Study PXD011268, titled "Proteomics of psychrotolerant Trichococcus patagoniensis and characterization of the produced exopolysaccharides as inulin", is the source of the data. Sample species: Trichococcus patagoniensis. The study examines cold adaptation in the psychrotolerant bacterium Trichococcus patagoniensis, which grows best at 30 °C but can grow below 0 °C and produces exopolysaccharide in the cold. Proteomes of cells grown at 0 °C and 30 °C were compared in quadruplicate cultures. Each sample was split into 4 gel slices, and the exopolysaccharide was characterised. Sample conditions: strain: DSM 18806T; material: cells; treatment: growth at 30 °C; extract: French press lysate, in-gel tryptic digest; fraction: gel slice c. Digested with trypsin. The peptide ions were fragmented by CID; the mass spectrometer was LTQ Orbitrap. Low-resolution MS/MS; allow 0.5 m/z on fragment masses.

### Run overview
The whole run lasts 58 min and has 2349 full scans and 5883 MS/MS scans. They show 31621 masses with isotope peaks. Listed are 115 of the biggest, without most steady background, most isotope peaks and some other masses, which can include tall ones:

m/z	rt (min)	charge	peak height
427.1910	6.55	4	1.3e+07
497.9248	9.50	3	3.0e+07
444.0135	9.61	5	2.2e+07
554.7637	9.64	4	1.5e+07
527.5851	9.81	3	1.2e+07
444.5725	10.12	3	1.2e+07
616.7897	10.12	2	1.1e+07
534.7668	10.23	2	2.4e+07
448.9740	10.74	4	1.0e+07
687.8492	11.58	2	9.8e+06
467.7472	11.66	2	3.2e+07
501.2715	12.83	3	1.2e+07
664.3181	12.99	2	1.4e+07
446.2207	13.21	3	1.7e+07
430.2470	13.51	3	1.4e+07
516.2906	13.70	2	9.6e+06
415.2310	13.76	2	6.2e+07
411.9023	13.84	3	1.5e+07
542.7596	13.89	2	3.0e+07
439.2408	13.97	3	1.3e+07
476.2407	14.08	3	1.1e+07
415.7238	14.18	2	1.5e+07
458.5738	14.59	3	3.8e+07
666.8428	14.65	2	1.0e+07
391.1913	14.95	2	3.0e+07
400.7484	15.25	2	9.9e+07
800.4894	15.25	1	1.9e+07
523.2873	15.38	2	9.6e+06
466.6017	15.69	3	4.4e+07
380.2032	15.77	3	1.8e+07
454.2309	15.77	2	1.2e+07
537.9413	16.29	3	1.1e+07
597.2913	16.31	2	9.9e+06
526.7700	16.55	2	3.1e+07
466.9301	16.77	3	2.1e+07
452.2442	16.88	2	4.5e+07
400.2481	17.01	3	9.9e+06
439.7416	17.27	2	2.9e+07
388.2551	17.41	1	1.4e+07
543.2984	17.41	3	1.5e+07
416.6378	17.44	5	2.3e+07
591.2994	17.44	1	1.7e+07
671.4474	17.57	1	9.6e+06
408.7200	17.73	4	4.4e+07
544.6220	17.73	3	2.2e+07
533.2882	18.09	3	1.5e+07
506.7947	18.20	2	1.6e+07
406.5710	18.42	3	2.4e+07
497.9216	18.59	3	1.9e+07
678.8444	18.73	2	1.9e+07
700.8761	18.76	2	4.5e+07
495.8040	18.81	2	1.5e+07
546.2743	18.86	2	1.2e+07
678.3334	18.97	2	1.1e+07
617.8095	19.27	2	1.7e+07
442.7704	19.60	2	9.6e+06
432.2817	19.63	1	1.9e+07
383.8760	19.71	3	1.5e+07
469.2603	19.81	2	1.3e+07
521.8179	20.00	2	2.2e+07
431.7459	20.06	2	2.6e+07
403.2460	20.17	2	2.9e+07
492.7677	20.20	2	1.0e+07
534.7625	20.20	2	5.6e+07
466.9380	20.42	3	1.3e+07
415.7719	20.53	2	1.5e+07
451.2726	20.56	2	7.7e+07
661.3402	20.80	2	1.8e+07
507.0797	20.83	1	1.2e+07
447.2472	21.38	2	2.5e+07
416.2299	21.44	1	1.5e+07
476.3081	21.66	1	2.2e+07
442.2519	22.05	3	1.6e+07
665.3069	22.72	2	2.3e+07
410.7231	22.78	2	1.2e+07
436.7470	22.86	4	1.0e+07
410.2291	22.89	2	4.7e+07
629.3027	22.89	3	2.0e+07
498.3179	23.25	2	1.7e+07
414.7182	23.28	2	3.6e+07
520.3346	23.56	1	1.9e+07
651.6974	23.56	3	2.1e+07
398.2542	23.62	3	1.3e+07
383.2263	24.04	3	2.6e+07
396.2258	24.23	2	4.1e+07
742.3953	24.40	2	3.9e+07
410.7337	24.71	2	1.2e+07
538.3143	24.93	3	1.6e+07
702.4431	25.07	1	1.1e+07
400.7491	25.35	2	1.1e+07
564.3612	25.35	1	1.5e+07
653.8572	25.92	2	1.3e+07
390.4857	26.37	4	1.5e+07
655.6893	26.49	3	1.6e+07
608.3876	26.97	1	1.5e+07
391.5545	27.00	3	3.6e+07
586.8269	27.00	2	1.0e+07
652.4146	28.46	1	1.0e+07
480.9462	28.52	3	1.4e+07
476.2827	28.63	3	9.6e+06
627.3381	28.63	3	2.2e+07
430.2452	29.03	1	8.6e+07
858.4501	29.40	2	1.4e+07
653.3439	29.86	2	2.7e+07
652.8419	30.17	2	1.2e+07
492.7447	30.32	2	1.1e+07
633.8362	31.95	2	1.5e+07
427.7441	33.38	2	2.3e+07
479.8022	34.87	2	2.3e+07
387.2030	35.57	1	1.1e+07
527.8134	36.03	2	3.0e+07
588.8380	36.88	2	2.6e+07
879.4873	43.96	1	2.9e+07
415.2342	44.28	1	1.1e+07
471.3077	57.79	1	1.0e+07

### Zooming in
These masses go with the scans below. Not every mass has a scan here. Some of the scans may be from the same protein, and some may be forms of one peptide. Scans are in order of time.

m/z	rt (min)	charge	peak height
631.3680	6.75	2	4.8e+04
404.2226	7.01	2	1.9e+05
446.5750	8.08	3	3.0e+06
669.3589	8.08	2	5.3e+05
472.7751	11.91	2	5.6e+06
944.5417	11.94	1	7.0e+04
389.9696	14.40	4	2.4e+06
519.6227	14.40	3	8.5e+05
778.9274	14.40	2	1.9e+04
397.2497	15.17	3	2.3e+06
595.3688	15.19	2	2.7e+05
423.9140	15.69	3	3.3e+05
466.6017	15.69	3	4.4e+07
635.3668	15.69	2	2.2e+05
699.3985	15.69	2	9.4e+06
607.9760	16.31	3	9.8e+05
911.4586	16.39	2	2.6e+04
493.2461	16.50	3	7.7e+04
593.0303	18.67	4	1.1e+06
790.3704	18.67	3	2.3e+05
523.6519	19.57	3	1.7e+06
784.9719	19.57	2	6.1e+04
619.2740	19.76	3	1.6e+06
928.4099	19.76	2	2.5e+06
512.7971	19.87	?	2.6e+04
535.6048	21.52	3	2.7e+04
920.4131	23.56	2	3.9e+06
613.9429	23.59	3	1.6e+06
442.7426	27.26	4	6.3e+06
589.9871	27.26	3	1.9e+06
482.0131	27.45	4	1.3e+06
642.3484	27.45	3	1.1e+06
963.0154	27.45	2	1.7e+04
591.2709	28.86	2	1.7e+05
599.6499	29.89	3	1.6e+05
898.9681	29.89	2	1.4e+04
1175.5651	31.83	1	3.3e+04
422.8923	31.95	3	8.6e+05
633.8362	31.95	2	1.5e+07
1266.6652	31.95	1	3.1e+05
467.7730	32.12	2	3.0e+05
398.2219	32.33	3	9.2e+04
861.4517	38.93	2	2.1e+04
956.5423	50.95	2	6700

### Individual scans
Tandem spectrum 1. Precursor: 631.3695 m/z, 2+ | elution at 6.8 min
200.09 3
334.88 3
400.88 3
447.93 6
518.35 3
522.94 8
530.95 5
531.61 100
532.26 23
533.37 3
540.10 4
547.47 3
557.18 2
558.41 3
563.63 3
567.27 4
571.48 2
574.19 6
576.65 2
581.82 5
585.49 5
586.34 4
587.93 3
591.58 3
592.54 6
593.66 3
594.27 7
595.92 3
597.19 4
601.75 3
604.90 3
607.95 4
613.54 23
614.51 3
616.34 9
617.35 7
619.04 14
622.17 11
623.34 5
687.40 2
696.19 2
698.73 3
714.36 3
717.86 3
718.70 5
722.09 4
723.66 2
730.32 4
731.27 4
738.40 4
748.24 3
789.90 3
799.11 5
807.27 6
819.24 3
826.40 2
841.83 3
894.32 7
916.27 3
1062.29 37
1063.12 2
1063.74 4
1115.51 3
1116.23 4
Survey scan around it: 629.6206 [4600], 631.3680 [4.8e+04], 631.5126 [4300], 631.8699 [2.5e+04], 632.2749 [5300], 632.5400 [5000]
Peak assignments:
- y5, 594.27
- y8, 894.32
- y10, 1062.29
- y10++, 531.61
- b2, 200.09
- b6, 540.10
- b11, 1115.51
- parent-H2O++, 622.17
- y10 isotope, 1063.12
Suggested sequence: AKPATAKGQYVK
Confidence: 98%

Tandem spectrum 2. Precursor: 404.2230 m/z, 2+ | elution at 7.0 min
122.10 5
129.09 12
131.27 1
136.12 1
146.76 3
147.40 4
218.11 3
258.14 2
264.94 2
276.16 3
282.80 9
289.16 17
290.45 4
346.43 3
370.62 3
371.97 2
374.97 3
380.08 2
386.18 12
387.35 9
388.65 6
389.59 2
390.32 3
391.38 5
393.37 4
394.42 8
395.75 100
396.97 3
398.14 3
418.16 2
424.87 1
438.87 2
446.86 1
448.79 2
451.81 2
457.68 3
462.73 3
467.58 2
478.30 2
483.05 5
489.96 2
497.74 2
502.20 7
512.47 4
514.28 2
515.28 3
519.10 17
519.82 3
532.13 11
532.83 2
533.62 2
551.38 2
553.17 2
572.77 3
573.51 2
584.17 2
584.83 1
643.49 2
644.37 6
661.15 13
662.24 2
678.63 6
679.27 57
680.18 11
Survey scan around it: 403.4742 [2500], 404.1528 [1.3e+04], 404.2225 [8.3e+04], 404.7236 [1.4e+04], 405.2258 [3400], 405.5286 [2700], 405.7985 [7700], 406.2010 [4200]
Peak assignments:
- y2, 218.11
- y3, 289.16
- y5, 532.13
- y6, 679.27
- b2, 276.16
- b4, 519.10
- b6, 661.15
- y1-H2O, 129.09
- b4-NH3, 502.20
- b3-H2O or y4-H2O, 386.18
- y6 isotope, 680.18
Suggested sequence: KFQDAAK
Confidence: 99%

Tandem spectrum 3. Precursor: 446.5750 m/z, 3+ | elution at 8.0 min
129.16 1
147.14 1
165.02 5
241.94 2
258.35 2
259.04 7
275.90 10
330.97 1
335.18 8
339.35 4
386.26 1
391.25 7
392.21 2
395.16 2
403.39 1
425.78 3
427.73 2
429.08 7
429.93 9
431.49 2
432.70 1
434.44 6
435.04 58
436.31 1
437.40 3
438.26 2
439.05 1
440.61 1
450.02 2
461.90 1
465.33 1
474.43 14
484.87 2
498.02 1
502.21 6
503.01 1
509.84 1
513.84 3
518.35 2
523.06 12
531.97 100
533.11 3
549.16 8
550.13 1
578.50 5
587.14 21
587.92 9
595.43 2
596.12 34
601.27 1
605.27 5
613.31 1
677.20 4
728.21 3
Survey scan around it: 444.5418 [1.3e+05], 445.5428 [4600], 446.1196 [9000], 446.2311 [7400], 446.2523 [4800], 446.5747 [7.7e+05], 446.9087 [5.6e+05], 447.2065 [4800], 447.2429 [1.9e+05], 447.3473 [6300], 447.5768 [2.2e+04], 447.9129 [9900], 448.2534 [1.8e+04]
Peak assignments:
- y3, 335.18
- y5, 549.16
- y6, 677.20
- y6++, 339.35
- y9++, 474.43
- y10++, 531.97
- b2, 275.90
- b3, 391.25
- b9++, 502.21
- y8-H2O++, 429.93
- b2-NH3, 259.04
- y10-H2O++ or y10-NH3++, 523.06
- b11++ or y11++, 596.12
- b3 isotope, 392.21
- y5 isotope, 550.13
Suggested sequence: FQDAAKKVDSTK
Confidence: 99%

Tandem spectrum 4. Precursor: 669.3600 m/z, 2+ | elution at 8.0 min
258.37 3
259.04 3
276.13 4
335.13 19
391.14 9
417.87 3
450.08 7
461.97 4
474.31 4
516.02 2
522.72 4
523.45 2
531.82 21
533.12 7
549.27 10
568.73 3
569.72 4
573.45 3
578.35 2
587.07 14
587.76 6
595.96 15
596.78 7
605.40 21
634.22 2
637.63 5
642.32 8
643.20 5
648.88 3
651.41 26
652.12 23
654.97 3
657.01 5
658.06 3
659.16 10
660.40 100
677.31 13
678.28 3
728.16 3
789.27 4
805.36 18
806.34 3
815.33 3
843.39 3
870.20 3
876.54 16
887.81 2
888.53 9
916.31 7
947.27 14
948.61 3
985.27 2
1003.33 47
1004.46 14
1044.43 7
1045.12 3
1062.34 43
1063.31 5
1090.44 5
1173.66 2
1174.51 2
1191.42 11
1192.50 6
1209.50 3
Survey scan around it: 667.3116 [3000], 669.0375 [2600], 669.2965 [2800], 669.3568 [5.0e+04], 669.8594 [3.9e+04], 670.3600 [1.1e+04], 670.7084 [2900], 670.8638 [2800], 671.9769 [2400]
The same neutral mass as scan 3, in a different charge state and at about the same time. Recurring here: scan 3's b2, b3, y3, y5, y6, y9++ and y10++.
Peak assignments:
- y3, 335.13
- y4, 450.08
- y5, 549.27
- y6, 677.31
- y7, 805.36
- y8, 876.54
- y9, 947.27
- y9++, 474.31
- y10, 1062.34
- y10++, 531.82
- y11++, 595.96
- b2, 276.13
- b3, 391.14
- b4, 461.97
- b5, 533.12
- b7, 789.27
- b8, 888.53
- b9, 1003.33
- b10, 1090.44
- b11, 1191.42
- y6-H2O, 659.16
- y10-H2O, 1044.43
- b2-NH3, 259.04
- b5-NH3, 516.02
- b9-H2O, 985.27
- b11-NH3, 1174.51
- parent-H2O++, 660.40
- y6 isotope, 678.28
- y7 isotope, 806.34
- b9 isotope, 1004.46
- y10 isotope, 1063.31
- b11 isotope, 1192.50
Suggested sequence: FQDAAKKVDSTK
Confidence: 99%

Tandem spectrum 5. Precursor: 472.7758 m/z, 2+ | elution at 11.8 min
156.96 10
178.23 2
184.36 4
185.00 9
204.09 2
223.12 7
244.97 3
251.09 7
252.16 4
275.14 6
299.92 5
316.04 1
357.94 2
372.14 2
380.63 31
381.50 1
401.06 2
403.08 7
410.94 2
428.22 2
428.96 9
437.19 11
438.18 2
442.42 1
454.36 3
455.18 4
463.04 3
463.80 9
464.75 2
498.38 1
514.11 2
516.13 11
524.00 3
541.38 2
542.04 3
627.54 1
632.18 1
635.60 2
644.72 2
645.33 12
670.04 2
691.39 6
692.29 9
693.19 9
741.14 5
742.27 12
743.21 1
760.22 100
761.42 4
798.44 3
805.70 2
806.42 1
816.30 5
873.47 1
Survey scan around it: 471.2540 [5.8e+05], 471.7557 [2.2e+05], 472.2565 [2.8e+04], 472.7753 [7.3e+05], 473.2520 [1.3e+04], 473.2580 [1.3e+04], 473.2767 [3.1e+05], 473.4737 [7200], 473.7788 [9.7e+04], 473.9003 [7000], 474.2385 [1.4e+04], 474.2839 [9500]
Peak assignments:
- y3, 275.14
- y4, 403.08
- y5, 516.13
- y6, 645.33
- y7, 760.22
- y7++, 380.63
- y8++, 437.19
- b2, 185.00
- b3, 299.92
- b4, 428.96
- b5, 542.04
- b7, 741.14
- b8, 798.44
- y7-H2O, 742.27
- b5-H2O, 524.00
- a2, 156.96
- a5, 514.11
- parent-H2O++, 463.80
- y7 isotope, 761.42
Suggested sequence: AIDEIKAGK
Confidence: 99%

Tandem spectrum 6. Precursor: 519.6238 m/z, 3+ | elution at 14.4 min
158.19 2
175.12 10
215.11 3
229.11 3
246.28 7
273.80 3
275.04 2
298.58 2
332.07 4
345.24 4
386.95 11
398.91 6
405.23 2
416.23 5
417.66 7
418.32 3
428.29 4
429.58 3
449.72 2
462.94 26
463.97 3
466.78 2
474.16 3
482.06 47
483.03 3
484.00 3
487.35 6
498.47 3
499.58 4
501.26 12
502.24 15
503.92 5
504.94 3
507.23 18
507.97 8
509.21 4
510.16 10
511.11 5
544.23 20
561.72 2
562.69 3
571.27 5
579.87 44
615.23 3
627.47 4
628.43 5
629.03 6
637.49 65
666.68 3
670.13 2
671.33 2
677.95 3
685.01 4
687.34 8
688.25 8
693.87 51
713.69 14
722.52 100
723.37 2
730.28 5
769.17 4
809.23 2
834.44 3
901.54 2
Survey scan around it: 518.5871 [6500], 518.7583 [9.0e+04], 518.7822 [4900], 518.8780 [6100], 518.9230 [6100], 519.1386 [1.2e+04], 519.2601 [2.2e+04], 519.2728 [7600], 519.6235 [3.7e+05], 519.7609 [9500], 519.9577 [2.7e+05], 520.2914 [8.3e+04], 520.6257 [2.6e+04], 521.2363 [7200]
Peak assignments:
- y1, 175.12
- y3, 416.23
- y4, 544.23
- y7, 901.54
- y9++, 579.87
- y10++, 637.49
- y11++, 693.87
- y11+++, 462.94
- y12++, 722.52
- y12+++, 482.06
- b8++, 449.72
- b9++, 507.23
- y9+++ or y6++, 386.95
- y12-H2O++ or y12-NH3++, 713.69
Suggested sequence: LGIDTRKNDQQIR
Confidence: 99%

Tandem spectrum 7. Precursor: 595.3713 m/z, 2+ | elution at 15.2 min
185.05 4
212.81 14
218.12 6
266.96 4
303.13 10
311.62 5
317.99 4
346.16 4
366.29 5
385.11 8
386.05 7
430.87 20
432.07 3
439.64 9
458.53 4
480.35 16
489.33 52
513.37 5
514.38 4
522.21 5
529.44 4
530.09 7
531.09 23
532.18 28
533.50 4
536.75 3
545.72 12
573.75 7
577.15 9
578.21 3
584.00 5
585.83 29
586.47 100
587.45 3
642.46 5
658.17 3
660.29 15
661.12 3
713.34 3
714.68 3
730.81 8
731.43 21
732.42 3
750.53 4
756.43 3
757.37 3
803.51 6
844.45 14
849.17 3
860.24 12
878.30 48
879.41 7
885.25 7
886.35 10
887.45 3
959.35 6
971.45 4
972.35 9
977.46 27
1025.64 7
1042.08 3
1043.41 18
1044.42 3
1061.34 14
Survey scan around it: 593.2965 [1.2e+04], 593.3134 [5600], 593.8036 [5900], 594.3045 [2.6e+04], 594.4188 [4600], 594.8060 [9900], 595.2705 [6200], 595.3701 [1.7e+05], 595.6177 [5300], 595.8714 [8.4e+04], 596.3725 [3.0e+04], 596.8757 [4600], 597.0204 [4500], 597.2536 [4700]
Peak assignments:
- y2, 218.12
- y3, 346.16
- y5, 532.18
- y6, 660.29
- y7, 731.43
- y7++, 366.29
- y8, 878.30
- y8++, 439.64
- y9, 977.46
- y9++, 489.33
- y10++, 545.72
- b2, 212.81
- b5, 530.09
- b6, 658.17
- b8, 844.45
- b9, 972.35
- b10, 1043.41
- y7-H2O, 713.34
- y8-H2O, 860.24
- y8-H2O++, 430.87
- y9-H2O, 959.35
- y9-H2O++, 480.35
- b10-H2O, 1025.64
- a2, 185.05
- parent-H2O++, 586.47
- y6 isotope, 661.12
- y7 isotope, 732.42
- y8 isotope, 879.41
- b10 isotope, 1044.42
Suggested sequence: VLVFAKGEKAK
Confidence: 99%

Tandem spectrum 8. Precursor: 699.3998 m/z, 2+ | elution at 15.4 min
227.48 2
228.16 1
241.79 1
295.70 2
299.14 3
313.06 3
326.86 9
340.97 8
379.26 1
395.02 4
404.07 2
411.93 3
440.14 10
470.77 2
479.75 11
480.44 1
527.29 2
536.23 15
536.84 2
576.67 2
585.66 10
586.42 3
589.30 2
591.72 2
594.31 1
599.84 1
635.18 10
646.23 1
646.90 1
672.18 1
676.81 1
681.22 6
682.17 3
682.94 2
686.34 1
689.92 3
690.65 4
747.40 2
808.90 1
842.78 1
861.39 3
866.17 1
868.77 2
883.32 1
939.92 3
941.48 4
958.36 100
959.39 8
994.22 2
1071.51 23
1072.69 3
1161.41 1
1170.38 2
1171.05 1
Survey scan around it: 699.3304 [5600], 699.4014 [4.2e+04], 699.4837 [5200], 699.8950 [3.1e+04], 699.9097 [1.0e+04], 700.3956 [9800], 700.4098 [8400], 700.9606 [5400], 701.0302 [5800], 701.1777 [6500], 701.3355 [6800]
Peak assignments:
- y3, 404.07
- y5, 589.30
- y8, 861.39
- y9, 958.36
- y9++, 479.75
- y10, 1071.51
- y10++, 536.23
- y11, 1170.38
- y11++, 585.66
- y12++, 635.18
- b4, 326.86
- b5, 440.14
- y9-NH3, 941.48
- y9-H2O++, 470.77
- a4, 299.14
- y9 isotope, 959.39
- y10 isotope, 1072.69
Suggested sequence: GAVVLPNGTGKTQR
Confidence: 99%

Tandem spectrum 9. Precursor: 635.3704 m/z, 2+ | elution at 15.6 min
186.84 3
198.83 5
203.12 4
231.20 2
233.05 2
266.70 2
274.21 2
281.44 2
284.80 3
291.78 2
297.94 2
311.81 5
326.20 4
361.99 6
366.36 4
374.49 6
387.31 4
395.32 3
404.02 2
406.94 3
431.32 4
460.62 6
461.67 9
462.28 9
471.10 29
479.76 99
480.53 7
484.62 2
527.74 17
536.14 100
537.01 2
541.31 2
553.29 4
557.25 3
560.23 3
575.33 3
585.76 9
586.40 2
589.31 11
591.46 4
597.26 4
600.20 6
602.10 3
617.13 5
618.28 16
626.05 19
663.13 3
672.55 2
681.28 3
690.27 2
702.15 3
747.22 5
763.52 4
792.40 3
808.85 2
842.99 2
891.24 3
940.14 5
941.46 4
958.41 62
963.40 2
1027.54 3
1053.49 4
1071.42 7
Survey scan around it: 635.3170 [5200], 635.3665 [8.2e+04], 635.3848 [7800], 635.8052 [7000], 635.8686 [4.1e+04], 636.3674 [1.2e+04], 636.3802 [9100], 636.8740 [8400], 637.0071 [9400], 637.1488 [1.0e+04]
Relative to scan 8, this peptide measures about 128.06 Da lighter. The two peak together, so the shorter may have broken off the longer in the ion source. Shared peaks include scan 8's y3, y5, y9, y9++, y10, y10++ and y11++.
Peak assignments:
- y3, 404.02
- y5, 589.31
- y6, 690.27
- y7, 747.22
- y9, 958.41
- y9++, 479.76
- y10, 1071.42
- y10++, 536.14
- y11++, 585.76
- b7, 681.28
- y10-H2O, 1053.49
- b7-H2O, 663.13
- y9-H2O++ or y9-NH3++, 471.10
- y10-H2O++ or y10-NH3++, 527.74
- parent-H2O++, 626.05
Suggested sequence: VVLPNGTGKTQR
Confidence: 99%

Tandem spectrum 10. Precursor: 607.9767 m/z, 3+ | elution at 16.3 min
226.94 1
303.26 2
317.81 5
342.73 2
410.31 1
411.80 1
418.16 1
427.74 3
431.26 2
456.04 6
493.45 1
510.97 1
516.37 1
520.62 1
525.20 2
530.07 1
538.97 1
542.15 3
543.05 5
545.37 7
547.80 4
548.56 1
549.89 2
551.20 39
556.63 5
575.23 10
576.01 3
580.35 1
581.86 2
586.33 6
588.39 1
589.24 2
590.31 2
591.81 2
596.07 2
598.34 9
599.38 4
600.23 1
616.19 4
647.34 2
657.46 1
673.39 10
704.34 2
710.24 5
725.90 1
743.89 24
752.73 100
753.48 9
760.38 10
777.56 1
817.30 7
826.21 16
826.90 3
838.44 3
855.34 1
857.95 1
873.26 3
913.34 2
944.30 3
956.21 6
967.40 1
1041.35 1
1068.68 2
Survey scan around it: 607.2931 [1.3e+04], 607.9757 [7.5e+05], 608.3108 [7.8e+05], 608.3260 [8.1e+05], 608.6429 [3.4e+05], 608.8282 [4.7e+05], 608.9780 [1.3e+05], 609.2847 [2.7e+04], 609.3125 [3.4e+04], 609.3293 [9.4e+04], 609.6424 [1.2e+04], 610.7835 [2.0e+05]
Peak assignments:
- y6, 710.24
- y8++, 456.04
- y14++, 752.73
- y15++, 826.21
- y15+++, 551.20
- y14-H2O++, 743.89
- b11-H2O++, 547.80
- b12-H2O++ or a6, 598.34
Suggested sequence: GLM[Oxidation]PNPKTGTVTM[Oxidation]DVTK
Confidence: 99%

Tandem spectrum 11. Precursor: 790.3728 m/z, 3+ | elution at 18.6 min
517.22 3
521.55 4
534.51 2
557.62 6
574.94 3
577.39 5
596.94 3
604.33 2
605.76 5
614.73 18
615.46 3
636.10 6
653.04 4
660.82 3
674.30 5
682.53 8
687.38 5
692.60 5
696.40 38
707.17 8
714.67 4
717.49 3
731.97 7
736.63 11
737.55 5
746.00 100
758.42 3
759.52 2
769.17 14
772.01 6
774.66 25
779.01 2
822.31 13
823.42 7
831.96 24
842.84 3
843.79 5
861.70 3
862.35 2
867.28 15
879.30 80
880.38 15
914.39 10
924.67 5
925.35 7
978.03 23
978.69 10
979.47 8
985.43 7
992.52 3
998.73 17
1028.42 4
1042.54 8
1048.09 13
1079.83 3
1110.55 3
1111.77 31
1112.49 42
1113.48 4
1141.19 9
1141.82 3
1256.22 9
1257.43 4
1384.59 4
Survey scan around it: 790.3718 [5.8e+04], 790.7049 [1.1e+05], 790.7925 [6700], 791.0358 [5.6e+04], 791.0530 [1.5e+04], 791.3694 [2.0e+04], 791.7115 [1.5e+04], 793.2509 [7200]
Peak assignments:
- y5, 636.10
- y6, 707.17
- y7, 822.31
- y8, 879.30
- y10, 1141.19
- y11, 1256.22
- y13, 1384.59
- y19++, 992.52
- b9, 914.39
- b10, 985.43
- b11, 1042.54
- b13++, 614.73
- b14++, 696.40
- b15++, 746.00
- b16++, 774.66
- b17++, 831.96
- b18++, 867.28
- b20++, 998.73
- b21++, 1048.09
- b22++, 1112.49
- b15-H2O++, 736.63
- y7 isotope, 823.42
- y8 isotope, 880.38
Suggested sequence: GEKAKEAEAAGADYVGDADM[Oxidation]VQK
Confidence: 99%

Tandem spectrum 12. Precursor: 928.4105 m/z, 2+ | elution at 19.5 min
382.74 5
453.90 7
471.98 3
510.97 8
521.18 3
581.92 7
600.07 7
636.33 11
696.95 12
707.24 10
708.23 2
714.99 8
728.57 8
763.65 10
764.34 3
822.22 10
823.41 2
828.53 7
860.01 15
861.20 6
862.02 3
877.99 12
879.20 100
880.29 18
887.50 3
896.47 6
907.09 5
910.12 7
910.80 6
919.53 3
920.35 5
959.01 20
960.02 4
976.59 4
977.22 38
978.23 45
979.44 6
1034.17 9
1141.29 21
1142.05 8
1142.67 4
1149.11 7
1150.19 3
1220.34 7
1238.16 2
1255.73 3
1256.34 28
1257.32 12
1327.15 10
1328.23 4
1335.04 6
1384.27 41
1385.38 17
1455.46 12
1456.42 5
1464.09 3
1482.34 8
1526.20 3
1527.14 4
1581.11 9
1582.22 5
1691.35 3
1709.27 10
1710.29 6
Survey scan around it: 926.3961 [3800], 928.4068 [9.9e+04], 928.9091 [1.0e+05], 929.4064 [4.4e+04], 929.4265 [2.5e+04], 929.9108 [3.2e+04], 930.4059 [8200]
Compared with scan 11, this peptide measures about 513.29 Da lighter. Shared peaks include that scan's y5, y6, y7, y8, y10, y11 and y13. Shifted by that mass: that scan's b10 to 471.98 (b5 here).
Peak assignments:
- y4, 521.18
- y5, 636.33
- y6, 707.24
- y7, 822.22
- y8, 879.20
- y9, 978.23
- y10, 1141.29
- y11, 1256.34
- y12, 1327.15
- y13, 1384.27
- y14, 1455.46
- y14++, 728.57
- y15++, 763.65
- b5, 471.98
- b7, 600.07
- b8, 714.99
- b9, 877.99
- b10, 977.22
- b11, 1034.17
- b12, 1149.11
- b13, 1220.34
- b15, 1482.34
- b17, 1709.27
- b5-H2O, 453.90
- b6-H2O, 510.97
- b7-H2O, 581.92
- b8-H2O, 696.95
- b9-H2O, 860.01
- b10-H2O, 959.01
- b17-H2O, 1691.35
- y6 isotope, 708.23
- y7 isotope, 823.41
- y8 isotope, 880.29
- b10-H2O isotope, 960.02
- b12 isotope, 1150.19
- y11 isotope, 1257.32
- y12 isotope, 1328.23
- y13 isotope, 1385.38
- y14 isotope, 1456.42
- b17 isotope, 1710.29
Suggested sequence: EAEAAGADYVGDADM[Oxidation]VQK
Confidence: 99%

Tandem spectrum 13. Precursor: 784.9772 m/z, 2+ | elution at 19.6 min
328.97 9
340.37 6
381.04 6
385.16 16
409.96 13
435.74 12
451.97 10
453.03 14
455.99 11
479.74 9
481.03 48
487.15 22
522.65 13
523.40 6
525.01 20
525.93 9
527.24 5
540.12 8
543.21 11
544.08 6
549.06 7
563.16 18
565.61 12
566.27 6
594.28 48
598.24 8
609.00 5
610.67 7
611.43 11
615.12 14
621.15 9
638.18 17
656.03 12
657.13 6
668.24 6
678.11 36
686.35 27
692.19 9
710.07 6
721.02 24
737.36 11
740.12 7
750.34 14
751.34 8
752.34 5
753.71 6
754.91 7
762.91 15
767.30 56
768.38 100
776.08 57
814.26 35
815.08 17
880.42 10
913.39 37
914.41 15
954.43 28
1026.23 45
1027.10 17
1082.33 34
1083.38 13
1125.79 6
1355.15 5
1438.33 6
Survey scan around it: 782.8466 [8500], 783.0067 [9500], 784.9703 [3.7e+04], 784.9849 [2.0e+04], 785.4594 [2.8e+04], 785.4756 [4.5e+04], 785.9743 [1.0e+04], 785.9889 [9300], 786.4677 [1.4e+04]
Peak assignments:
- y5, 487.15
- y6, 615.12
- y7, 686.35
- y8, 814.26
- y9, 913.39
- y10, 1026.23
- y11, 1125.79
- y11++, 563.16
- y13++, 678.11
- b3, 328.97
- b5, 543.21
- b6, 656.03
- b9, 954.43
- b10, 1082.33
- y6-NH3, 598.24
- y7-H2O, 668.24
- b5-H2O, 525.01
- b6-H2O, 638.18
- b7-H2O, 737.36
- parent-H2O++, 776.08
- b6 isotope, 657.13
- y8 isotope, 815.08
- y9 isotope, 914.41
- y10 isotope, 1027.10
- b10 isotope, 1083.38
Suggested sequence: TINDVIVKAKPATAK
Confidence: 99%

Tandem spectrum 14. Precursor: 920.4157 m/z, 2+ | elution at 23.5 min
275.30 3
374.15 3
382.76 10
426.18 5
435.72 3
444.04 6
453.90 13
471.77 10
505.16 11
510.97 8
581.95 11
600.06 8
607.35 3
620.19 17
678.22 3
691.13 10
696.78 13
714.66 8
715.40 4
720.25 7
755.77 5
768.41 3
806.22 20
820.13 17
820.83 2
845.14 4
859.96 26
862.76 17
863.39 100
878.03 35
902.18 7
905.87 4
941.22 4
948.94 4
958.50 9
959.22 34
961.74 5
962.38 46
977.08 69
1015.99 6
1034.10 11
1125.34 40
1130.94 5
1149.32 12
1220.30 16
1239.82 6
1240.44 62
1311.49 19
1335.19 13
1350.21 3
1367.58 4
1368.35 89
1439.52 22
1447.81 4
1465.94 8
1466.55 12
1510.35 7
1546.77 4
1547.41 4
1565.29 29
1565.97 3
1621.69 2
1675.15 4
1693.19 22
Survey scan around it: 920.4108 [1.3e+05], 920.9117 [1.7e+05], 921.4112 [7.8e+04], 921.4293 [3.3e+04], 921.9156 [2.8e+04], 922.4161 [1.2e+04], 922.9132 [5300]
Against scan 12, the neutral mass is about 15.99 Da lighter. Recurring here: scan 12's b5, b7, b9, b10, b11, b12 and b13. Shifted by that mass: scan 12's b15 to 1466.55, y4 to 505.16, y5 to 620.19, y6 to 691.13, y7 to 806.22.
Peak assignments:
- y3, 374.15
- y4, 505.16
- y5, 620.19
- y6, 691.13
- y7, 806.22
- y8, 863.39
- y9, 962.38
- y10, 1125.34
- y11, 1240.44
- y12, 1311.49
- y13, 1368.35
- y14, 1439.52
- y14++, 720.25
- y15, 1510.35
- y15++, 755.77
- y16++, 820.13
- b5, 471.77
- b7, 600.06
- b9, 878.03
- b10, 977.08
- b11, 1034.10
- b12, 1149.32
- b13, 1220.30
- b14, 1335.19
- b15, 1466.55
- b16, 1565.29
- y8-H2O, 845.14
- y16-H2O, 1621.69
- b5-H2O, 453.90
- b6-H2O, 510.97
- b7-H2O, 581.95
- b10-H2O, 959.22
- b16-H2O, 1547.41
- a5, 444.04
Suggested sequence: EAEAAGADYVGDADMVQK
Confidence: 99%

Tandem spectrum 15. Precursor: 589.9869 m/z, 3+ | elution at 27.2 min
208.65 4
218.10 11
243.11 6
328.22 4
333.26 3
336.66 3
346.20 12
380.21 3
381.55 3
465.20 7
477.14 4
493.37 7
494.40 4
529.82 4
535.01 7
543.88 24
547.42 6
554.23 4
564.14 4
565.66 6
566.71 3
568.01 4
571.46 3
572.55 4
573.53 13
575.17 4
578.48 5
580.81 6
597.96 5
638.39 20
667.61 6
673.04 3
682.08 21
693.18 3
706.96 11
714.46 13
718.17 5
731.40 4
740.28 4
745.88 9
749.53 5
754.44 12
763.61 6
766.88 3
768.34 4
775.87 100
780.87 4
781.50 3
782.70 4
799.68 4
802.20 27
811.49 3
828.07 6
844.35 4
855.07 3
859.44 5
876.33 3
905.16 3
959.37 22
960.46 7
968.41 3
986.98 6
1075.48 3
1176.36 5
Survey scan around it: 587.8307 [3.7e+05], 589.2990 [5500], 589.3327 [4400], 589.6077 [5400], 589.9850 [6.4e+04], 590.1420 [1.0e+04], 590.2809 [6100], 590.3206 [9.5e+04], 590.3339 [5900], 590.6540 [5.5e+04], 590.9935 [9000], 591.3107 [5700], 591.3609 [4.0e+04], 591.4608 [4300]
Peak assignments:
- y2, 218.10
- y3, 333.26
- y6, 682.08
- y7, 781.50
- y12++, 638.39
- y13++, 706.96
- b3, 243.11
- b5, 493.37
- b9, 859.44
- b11++, 543.88
- b15++, 775.87
- y14-H2O++, 754.44
- b8 or b16-H2O++, 802.20
Suggested sequence: AGNIHVPIGKVSFDDAK
Confidence: 99%

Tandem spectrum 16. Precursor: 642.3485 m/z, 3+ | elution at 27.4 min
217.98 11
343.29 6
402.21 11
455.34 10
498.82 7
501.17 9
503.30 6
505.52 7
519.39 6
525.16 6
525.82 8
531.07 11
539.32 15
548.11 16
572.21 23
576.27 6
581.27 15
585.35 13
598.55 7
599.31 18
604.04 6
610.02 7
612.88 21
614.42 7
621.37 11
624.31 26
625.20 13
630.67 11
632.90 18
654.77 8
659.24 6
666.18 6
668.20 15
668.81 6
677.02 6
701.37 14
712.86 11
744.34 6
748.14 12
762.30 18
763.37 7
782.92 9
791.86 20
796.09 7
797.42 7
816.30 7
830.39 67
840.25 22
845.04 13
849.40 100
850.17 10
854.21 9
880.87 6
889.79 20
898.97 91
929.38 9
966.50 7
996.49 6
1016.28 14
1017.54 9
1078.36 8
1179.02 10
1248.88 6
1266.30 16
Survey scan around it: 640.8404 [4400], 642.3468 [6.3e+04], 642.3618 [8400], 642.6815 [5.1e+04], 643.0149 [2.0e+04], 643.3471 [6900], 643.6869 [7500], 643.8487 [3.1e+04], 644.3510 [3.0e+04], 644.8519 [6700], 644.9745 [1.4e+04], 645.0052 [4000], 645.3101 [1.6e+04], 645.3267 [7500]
Peak assignments:
- y2, 217.98
- y4, 402.21
- y5, 501.17
- y6, 572.21
- y7, 701.37
- y8, 830.39
- y9, 929.38
- y10, 1016.28
- y12, 1266.30
- y14++, 748.14
- y15++, 791.86
- y16++, 849.40
- y17++, 898.97
- b5, 531.07
- b6, 659.24
- b8++, 455.34
- b9, 996.49
- b9++, 498.82
- b10++, 548.11
- b11++, 612.88
- b13++, 712.86
- b14++, 762.30
- b16++, 854.21
- y11-H2O++, 581.27
- y15-H2O++, 782.92
- y16-H2O++, 840.25
- b10-NH3, 1078.36
- b10-H2O++, 539.32
- b12-H2O++, 668.20
- b17-H2O++, 880.87
- b17++ or y17-H2O++, 889.79
Suggested sequence: KVDSTKSYSVEEAVALAK
Confidence: 99%

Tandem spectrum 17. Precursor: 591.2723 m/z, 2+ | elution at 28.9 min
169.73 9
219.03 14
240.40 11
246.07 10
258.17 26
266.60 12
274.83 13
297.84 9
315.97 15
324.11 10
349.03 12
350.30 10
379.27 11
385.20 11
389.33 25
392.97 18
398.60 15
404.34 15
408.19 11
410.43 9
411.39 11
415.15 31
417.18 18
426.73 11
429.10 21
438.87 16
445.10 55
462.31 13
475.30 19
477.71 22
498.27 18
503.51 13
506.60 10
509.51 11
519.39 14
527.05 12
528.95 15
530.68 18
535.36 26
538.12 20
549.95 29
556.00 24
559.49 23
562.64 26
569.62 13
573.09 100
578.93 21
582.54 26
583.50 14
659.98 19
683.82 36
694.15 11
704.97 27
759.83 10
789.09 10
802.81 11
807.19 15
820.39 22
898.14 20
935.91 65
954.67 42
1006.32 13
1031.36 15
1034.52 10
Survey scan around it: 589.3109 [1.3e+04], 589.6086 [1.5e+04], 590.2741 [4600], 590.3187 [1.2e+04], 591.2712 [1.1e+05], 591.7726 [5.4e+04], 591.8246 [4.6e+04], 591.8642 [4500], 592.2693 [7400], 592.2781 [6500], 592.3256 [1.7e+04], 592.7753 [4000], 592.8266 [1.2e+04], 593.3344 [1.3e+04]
Peak assignments: none made
Suggested sequence: unassigned

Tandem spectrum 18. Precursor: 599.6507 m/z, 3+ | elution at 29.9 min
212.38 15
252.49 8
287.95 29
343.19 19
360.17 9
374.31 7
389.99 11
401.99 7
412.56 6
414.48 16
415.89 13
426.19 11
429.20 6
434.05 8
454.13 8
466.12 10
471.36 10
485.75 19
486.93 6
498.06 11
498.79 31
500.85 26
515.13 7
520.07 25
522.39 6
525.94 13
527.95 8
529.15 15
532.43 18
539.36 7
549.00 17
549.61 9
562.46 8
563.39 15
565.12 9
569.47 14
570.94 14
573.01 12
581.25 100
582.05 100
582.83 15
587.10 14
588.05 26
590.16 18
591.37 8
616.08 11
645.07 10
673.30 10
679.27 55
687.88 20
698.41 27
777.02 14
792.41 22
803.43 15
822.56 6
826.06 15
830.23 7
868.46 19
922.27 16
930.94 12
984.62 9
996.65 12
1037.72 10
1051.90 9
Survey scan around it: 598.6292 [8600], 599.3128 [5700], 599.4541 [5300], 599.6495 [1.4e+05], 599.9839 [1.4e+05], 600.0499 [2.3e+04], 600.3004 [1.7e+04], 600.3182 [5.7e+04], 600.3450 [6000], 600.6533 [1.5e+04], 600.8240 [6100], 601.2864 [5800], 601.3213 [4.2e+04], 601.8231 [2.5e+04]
Against scan 16, the neutral mass is about 128.09 Da lighter. The peaks in common include scan 16's y8. Moved by the same mass, divided by the ion's charge: that scan's b9 to 868.46 (b8 here), b11++ to 549.00 (b10++ here).
Peak assignments:
- y8, 830.23
- y8++, 415.89
- y15++, 792.41
- b8, 868.46
- b10++, 549.00
- b16++, 826.06
- y11-H2O++, 581.25
Suggested sequence: VDSTKSYSVEEAVALAK
Confidence: 95%

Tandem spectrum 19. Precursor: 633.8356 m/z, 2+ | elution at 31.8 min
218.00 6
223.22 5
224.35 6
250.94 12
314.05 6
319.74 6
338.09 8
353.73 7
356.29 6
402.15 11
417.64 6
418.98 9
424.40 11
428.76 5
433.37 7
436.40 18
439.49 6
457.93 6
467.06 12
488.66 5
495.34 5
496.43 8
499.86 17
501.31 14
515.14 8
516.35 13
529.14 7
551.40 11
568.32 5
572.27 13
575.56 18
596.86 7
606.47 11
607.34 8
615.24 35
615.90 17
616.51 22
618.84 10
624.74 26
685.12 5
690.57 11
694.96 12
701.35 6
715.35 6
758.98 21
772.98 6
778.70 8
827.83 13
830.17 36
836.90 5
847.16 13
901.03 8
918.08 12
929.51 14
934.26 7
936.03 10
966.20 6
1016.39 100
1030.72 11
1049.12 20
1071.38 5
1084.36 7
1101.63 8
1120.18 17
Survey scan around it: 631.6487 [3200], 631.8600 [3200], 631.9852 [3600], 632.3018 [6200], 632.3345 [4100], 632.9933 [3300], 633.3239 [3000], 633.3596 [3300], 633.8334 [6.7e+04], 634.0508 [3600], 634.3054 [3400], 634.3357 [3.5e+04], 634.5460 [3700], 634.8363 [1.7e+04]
Against scan 16, this peptide measures about 658.37 Da lighter. The peaks in common include that scan's y2, y4, y5, y6, y7, y8, y9 and y10. Shifted by that mass: that scan's b9 to 338.09 (b3 here).
Peak assignments:
- y2, 218.00
- y4, 402.15
- y5, 501.31
- y6, 572.27
- y7, 701.35
- y8, 830.17
- y9, 929.51
- y10, 1016.39
- b2, 250.94
- b3, 338.09
- b6, 694.96
- y3-NH3, 314.05
- b4-H2O, 418.98
- b8-H2O, 847.16
- parent-H2O++, 624.74
Suggested sequence: SYSVEEAVALAK
Confidence: 99%

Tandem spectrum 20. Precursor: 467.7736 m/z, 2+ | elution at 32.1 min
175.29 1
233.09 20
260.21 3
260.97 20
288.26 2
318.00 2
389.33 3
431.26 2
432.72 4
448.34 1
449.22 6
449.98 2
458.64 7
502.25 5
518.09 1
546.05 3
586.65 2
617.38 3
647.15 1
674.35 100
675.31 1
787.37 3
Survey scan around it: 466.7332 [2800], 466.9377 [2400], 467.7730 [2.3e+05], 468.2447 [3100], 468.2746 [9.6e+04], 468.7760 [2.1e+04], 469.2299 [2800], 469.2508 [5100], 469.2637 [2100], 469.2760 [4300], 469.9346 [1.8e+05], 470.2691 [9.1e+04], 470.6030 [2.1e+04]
Peak assignments:
- y2, 288.26
- y3, 389.33
- y4, 502.25
- y5, 617.38
- y6, 674.35
- y7, 787.37
- b2, 260.97
- b3, 318.00
- b5, 546.05
- a2, 233.09
- parent-H2O++, 458.64
- y6 isotope, 675.31
Suggested sequence: FIGDITIR
Confidence: 99%

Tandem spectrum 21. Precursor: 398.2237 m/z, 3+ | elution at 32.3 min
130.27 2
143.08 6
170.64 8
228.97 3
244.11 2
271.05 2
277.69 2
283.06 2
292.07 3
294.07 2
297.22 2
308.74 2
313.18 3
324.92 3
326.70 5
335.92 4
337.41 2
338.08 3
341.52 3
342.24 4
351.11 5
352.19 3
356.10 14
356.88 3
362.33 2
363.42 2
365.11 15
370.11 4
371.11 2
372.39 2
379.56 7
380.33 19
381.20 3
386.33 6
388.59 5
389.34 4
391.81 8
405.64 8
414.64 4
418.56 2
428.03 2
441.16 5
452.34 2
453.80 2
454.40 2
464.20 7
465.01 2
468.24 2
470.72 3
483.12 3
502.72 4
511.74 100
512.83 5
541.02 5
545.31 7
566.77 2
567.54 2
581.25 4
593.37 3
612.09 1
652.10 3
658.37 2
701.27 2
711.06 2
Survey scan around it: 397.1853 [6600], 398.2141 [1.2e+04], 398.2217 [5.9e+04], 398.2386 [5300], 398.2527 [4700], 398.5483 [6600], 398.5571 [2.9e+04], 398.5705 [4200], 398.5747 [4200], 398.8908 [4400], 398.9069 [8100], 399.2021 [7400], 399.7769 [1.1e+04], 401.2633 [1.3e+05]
Peak assignments:
- y3, 365.11
- y4, 464.20
- y5, 593.37
- y8++, 511.74
- b6-H2O++, 356.10
- a2, 143.08
- y4 isotope, 465.01
Suggested sequence: GLSRWEVAFK
Confidence: 99%

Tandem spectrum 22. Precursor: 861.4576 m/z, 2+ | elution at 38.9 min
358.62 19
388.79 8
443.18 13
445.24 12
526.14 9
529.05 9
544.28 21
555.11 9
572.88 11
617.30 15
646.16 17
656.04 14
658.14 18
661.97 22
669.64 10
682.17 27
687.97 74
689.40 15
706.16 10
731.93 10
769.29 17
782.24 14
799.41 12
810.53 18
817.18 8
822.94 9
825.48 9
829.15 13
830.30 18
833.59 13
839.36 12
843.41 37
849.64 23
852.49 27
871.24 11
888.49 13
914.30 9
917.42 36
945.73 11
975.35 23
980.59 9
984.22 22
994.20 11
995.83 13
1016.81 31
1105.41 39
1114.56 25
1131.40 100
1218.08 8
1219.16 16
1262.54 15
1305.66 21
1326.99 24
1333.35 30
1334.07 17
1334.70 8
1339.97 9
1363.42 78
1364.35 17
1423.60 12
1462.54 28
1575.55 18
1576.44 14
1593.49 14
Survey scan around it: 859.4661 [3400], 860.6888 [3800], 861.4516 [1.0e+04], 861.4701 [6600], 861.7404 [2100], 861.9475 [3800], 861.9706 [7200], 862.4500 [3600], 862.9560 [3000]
Peak assignments:
- y3, 388.79
- y5, 617.30
- y8, 917.42
- y10, 1131.40
- y11, 1262.54
- y12, 1363.42
- y12++, 682.17
- y14++, 782.24
- b7, 706.16
- b11, 1105.41
- b13, 1333.35
- b15, 1575.55
- y6 or b7-H2O, 687.97
- y13++ or b14++, 731.93
- y13 or b14, 1462.54
- parent-H2O++, 852.49
- y12 isotope, 1364.35
- b15 isotope, 1576.44
Suggested sequence: TGTVTMDVTKAIDEIK
Confidence: 99%

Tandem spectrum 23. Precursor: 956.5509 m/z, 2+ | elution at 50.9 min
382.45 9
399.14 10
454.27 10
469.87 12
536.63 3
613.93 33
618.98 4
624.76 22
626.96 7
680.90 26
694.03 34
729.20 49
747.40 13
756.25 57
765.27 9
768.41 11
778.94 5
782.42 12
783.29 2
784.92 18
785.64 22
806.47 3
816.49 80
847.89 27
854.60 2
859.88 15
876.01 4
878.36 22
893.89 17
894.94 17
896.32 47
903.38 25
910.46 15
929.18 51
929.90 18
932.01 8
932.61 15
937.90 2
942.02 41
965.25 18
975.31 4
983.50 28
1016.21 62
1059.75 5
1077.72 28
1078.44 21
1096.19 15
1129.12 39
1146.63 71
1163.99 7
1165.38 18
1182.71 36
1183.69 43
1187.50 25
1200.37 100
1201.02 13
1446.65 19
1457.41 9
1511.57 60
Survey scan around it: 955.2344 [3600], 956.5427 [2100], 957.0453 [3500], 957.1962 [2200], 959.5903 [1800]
Peak assignments:
- y7, 729.20
- y8, 816.49
- y9, 929.18
- y10, 1016.21
- y11, 1129.12
- y12, 1200.37
- y15, 1511.57
- y15++, 756.25
- b9, 896.32
- b10, 983.50
- b11, 1096.19
- b12, 1183.69
- y15-H2O++, 747.40
- b8-H2O, 765.27
- b9-H2O, 878.36
- b10-H2O, 965.25
- b11-H2O, 1078.44
- b12-H2O, 1165.38
- b15-H2O, 1446.65
Suggested sequence: SSILPTIALSISPLADSAR
Confidence: 90%

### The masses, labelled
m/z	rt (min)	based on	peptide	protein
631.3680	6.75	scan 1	AKPATAKGQYVK	rplA
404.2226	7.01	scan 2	KFQDAAK	rplA
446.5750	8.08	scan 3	FQDAAKKVDSTK	rplA
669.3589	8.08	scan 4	FQDAAKKVDSTK	rplA
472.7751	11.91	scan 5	AIDEIKAGK	rplA
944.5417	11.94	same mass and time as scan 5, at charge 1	AIDEIKAGK	rplA
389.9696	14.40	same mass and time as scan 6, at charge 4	LGIDTRKNDQQIR	rplA
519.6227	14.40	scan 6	LGIDTRKNDQQIR	rplA
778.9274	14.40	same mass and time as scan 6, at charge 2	LGIDTRKNDQQIR	rplA
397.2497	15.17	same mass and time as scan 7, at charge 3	VLVFAKGEKAK	rplA
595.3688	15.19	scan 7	VLVFAKGEKAK	rplA
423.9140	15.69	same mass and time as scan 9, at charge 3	VVLPNGTGKTQR	rplA
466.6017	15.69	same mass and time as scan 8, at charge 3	GAVVLPNGTGKTQR	rplA
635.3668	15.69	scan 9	VVLPNGTGKTQR	rplA
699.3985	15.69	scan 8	GAVVLPNGTGKTQR	rplA
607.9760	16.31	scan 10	GLM[Oxidation]PNPKTGTVTM[Oxidation]DVTK	rplA
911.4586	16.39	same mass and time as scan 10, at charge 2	GLM[Oxidation]PNPKTGTVTM[Oxidation]DVTK	rplA
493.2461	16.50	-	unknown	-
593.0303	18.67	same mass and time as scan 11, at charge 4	GEKAKEAEAAGADYVGDADM[Oxidation]VQK	rplA
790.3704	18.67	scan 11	GEKAKEAEAAGADYVGDADM[Oxidation]VQK	rplA
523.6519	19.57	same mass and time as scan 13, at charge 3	TINDVIVKAKPATAK	rplA
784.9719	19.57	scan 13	TINDVIVKAKPATAK	rplA
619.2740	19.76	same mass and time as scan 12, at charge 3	EAEAAGADYVGDADM[Oxidation]VQK	rplA
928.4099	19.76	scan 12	EAEAAGADYVGDADM[Oxidation]VQK	rplA
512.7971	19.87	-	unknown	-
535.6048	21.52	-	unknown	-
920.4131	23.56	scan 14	EAEAAGADYVGDADMVQK	rplA
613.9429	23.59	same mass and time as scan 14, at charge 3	EAEAAGADYVGDADMVQK	rplA
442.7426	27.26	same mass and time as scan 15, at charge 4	AGNIHVPIGKVSFDDAK	rplA
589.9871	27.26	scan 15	AGNIHVPIGKVSFDDAK	rplA
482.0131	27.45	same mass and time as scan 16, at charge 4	KVDSTKSYSVEEAVALAK	rplA
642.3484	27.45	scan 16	KVDSTKSYSVEEAVALAK	rplA
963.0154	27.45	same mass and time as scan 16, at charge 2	KVDSTKSYSVEEAVALAK	rplA
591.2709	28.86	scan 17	unknown	-
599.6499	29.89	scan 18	VDSTKSYSVEEAVALAK	rplA
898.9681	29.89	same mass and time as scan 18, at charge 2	VDSTKSYSVEEAVALAK	rplA
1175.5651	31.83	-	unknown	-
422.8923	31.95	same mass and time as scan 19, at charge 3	SYSVEEAVALAK	rplA
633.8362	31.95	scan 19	SYSVEEAVALAK	rplA
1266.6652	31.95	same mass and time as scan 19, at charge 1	SYSVEEAVALAK	rplA
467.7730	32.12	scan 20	FIGDITIR	gatD
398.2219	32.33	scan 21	GLSRWEVAFK	Oligopeptide transport system permease protein (A0A2T5IKW4)
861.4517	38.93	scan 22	TGTVTMDVTKAIDEIK	rplA
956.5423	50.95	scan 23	SSILPTIALSISPLADSAR	Oligopeptide transport system permease protein (A0A2T5IKW4)

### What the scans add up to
- Scans 1, 2, 3, 4, 5, 6, 7, 8, 9, 10, 11, 12, 13, 14, 15, 16, 18, 19 and 22: 17 peptides of Large ribosomal subunit protein uL1 (rplA, A0A2T5IJB3). These scans cover residues 7-31, 48-103, 135-160, 168-184 and 191-210 of its 229 residues.
- Scans 21 and 23: 2 peptides of Oligopeptide transport system permease protein (C8U37_10835, A0A2T5IKW4). These scans cover residues 175-193 and 215-224 of its 314 residues.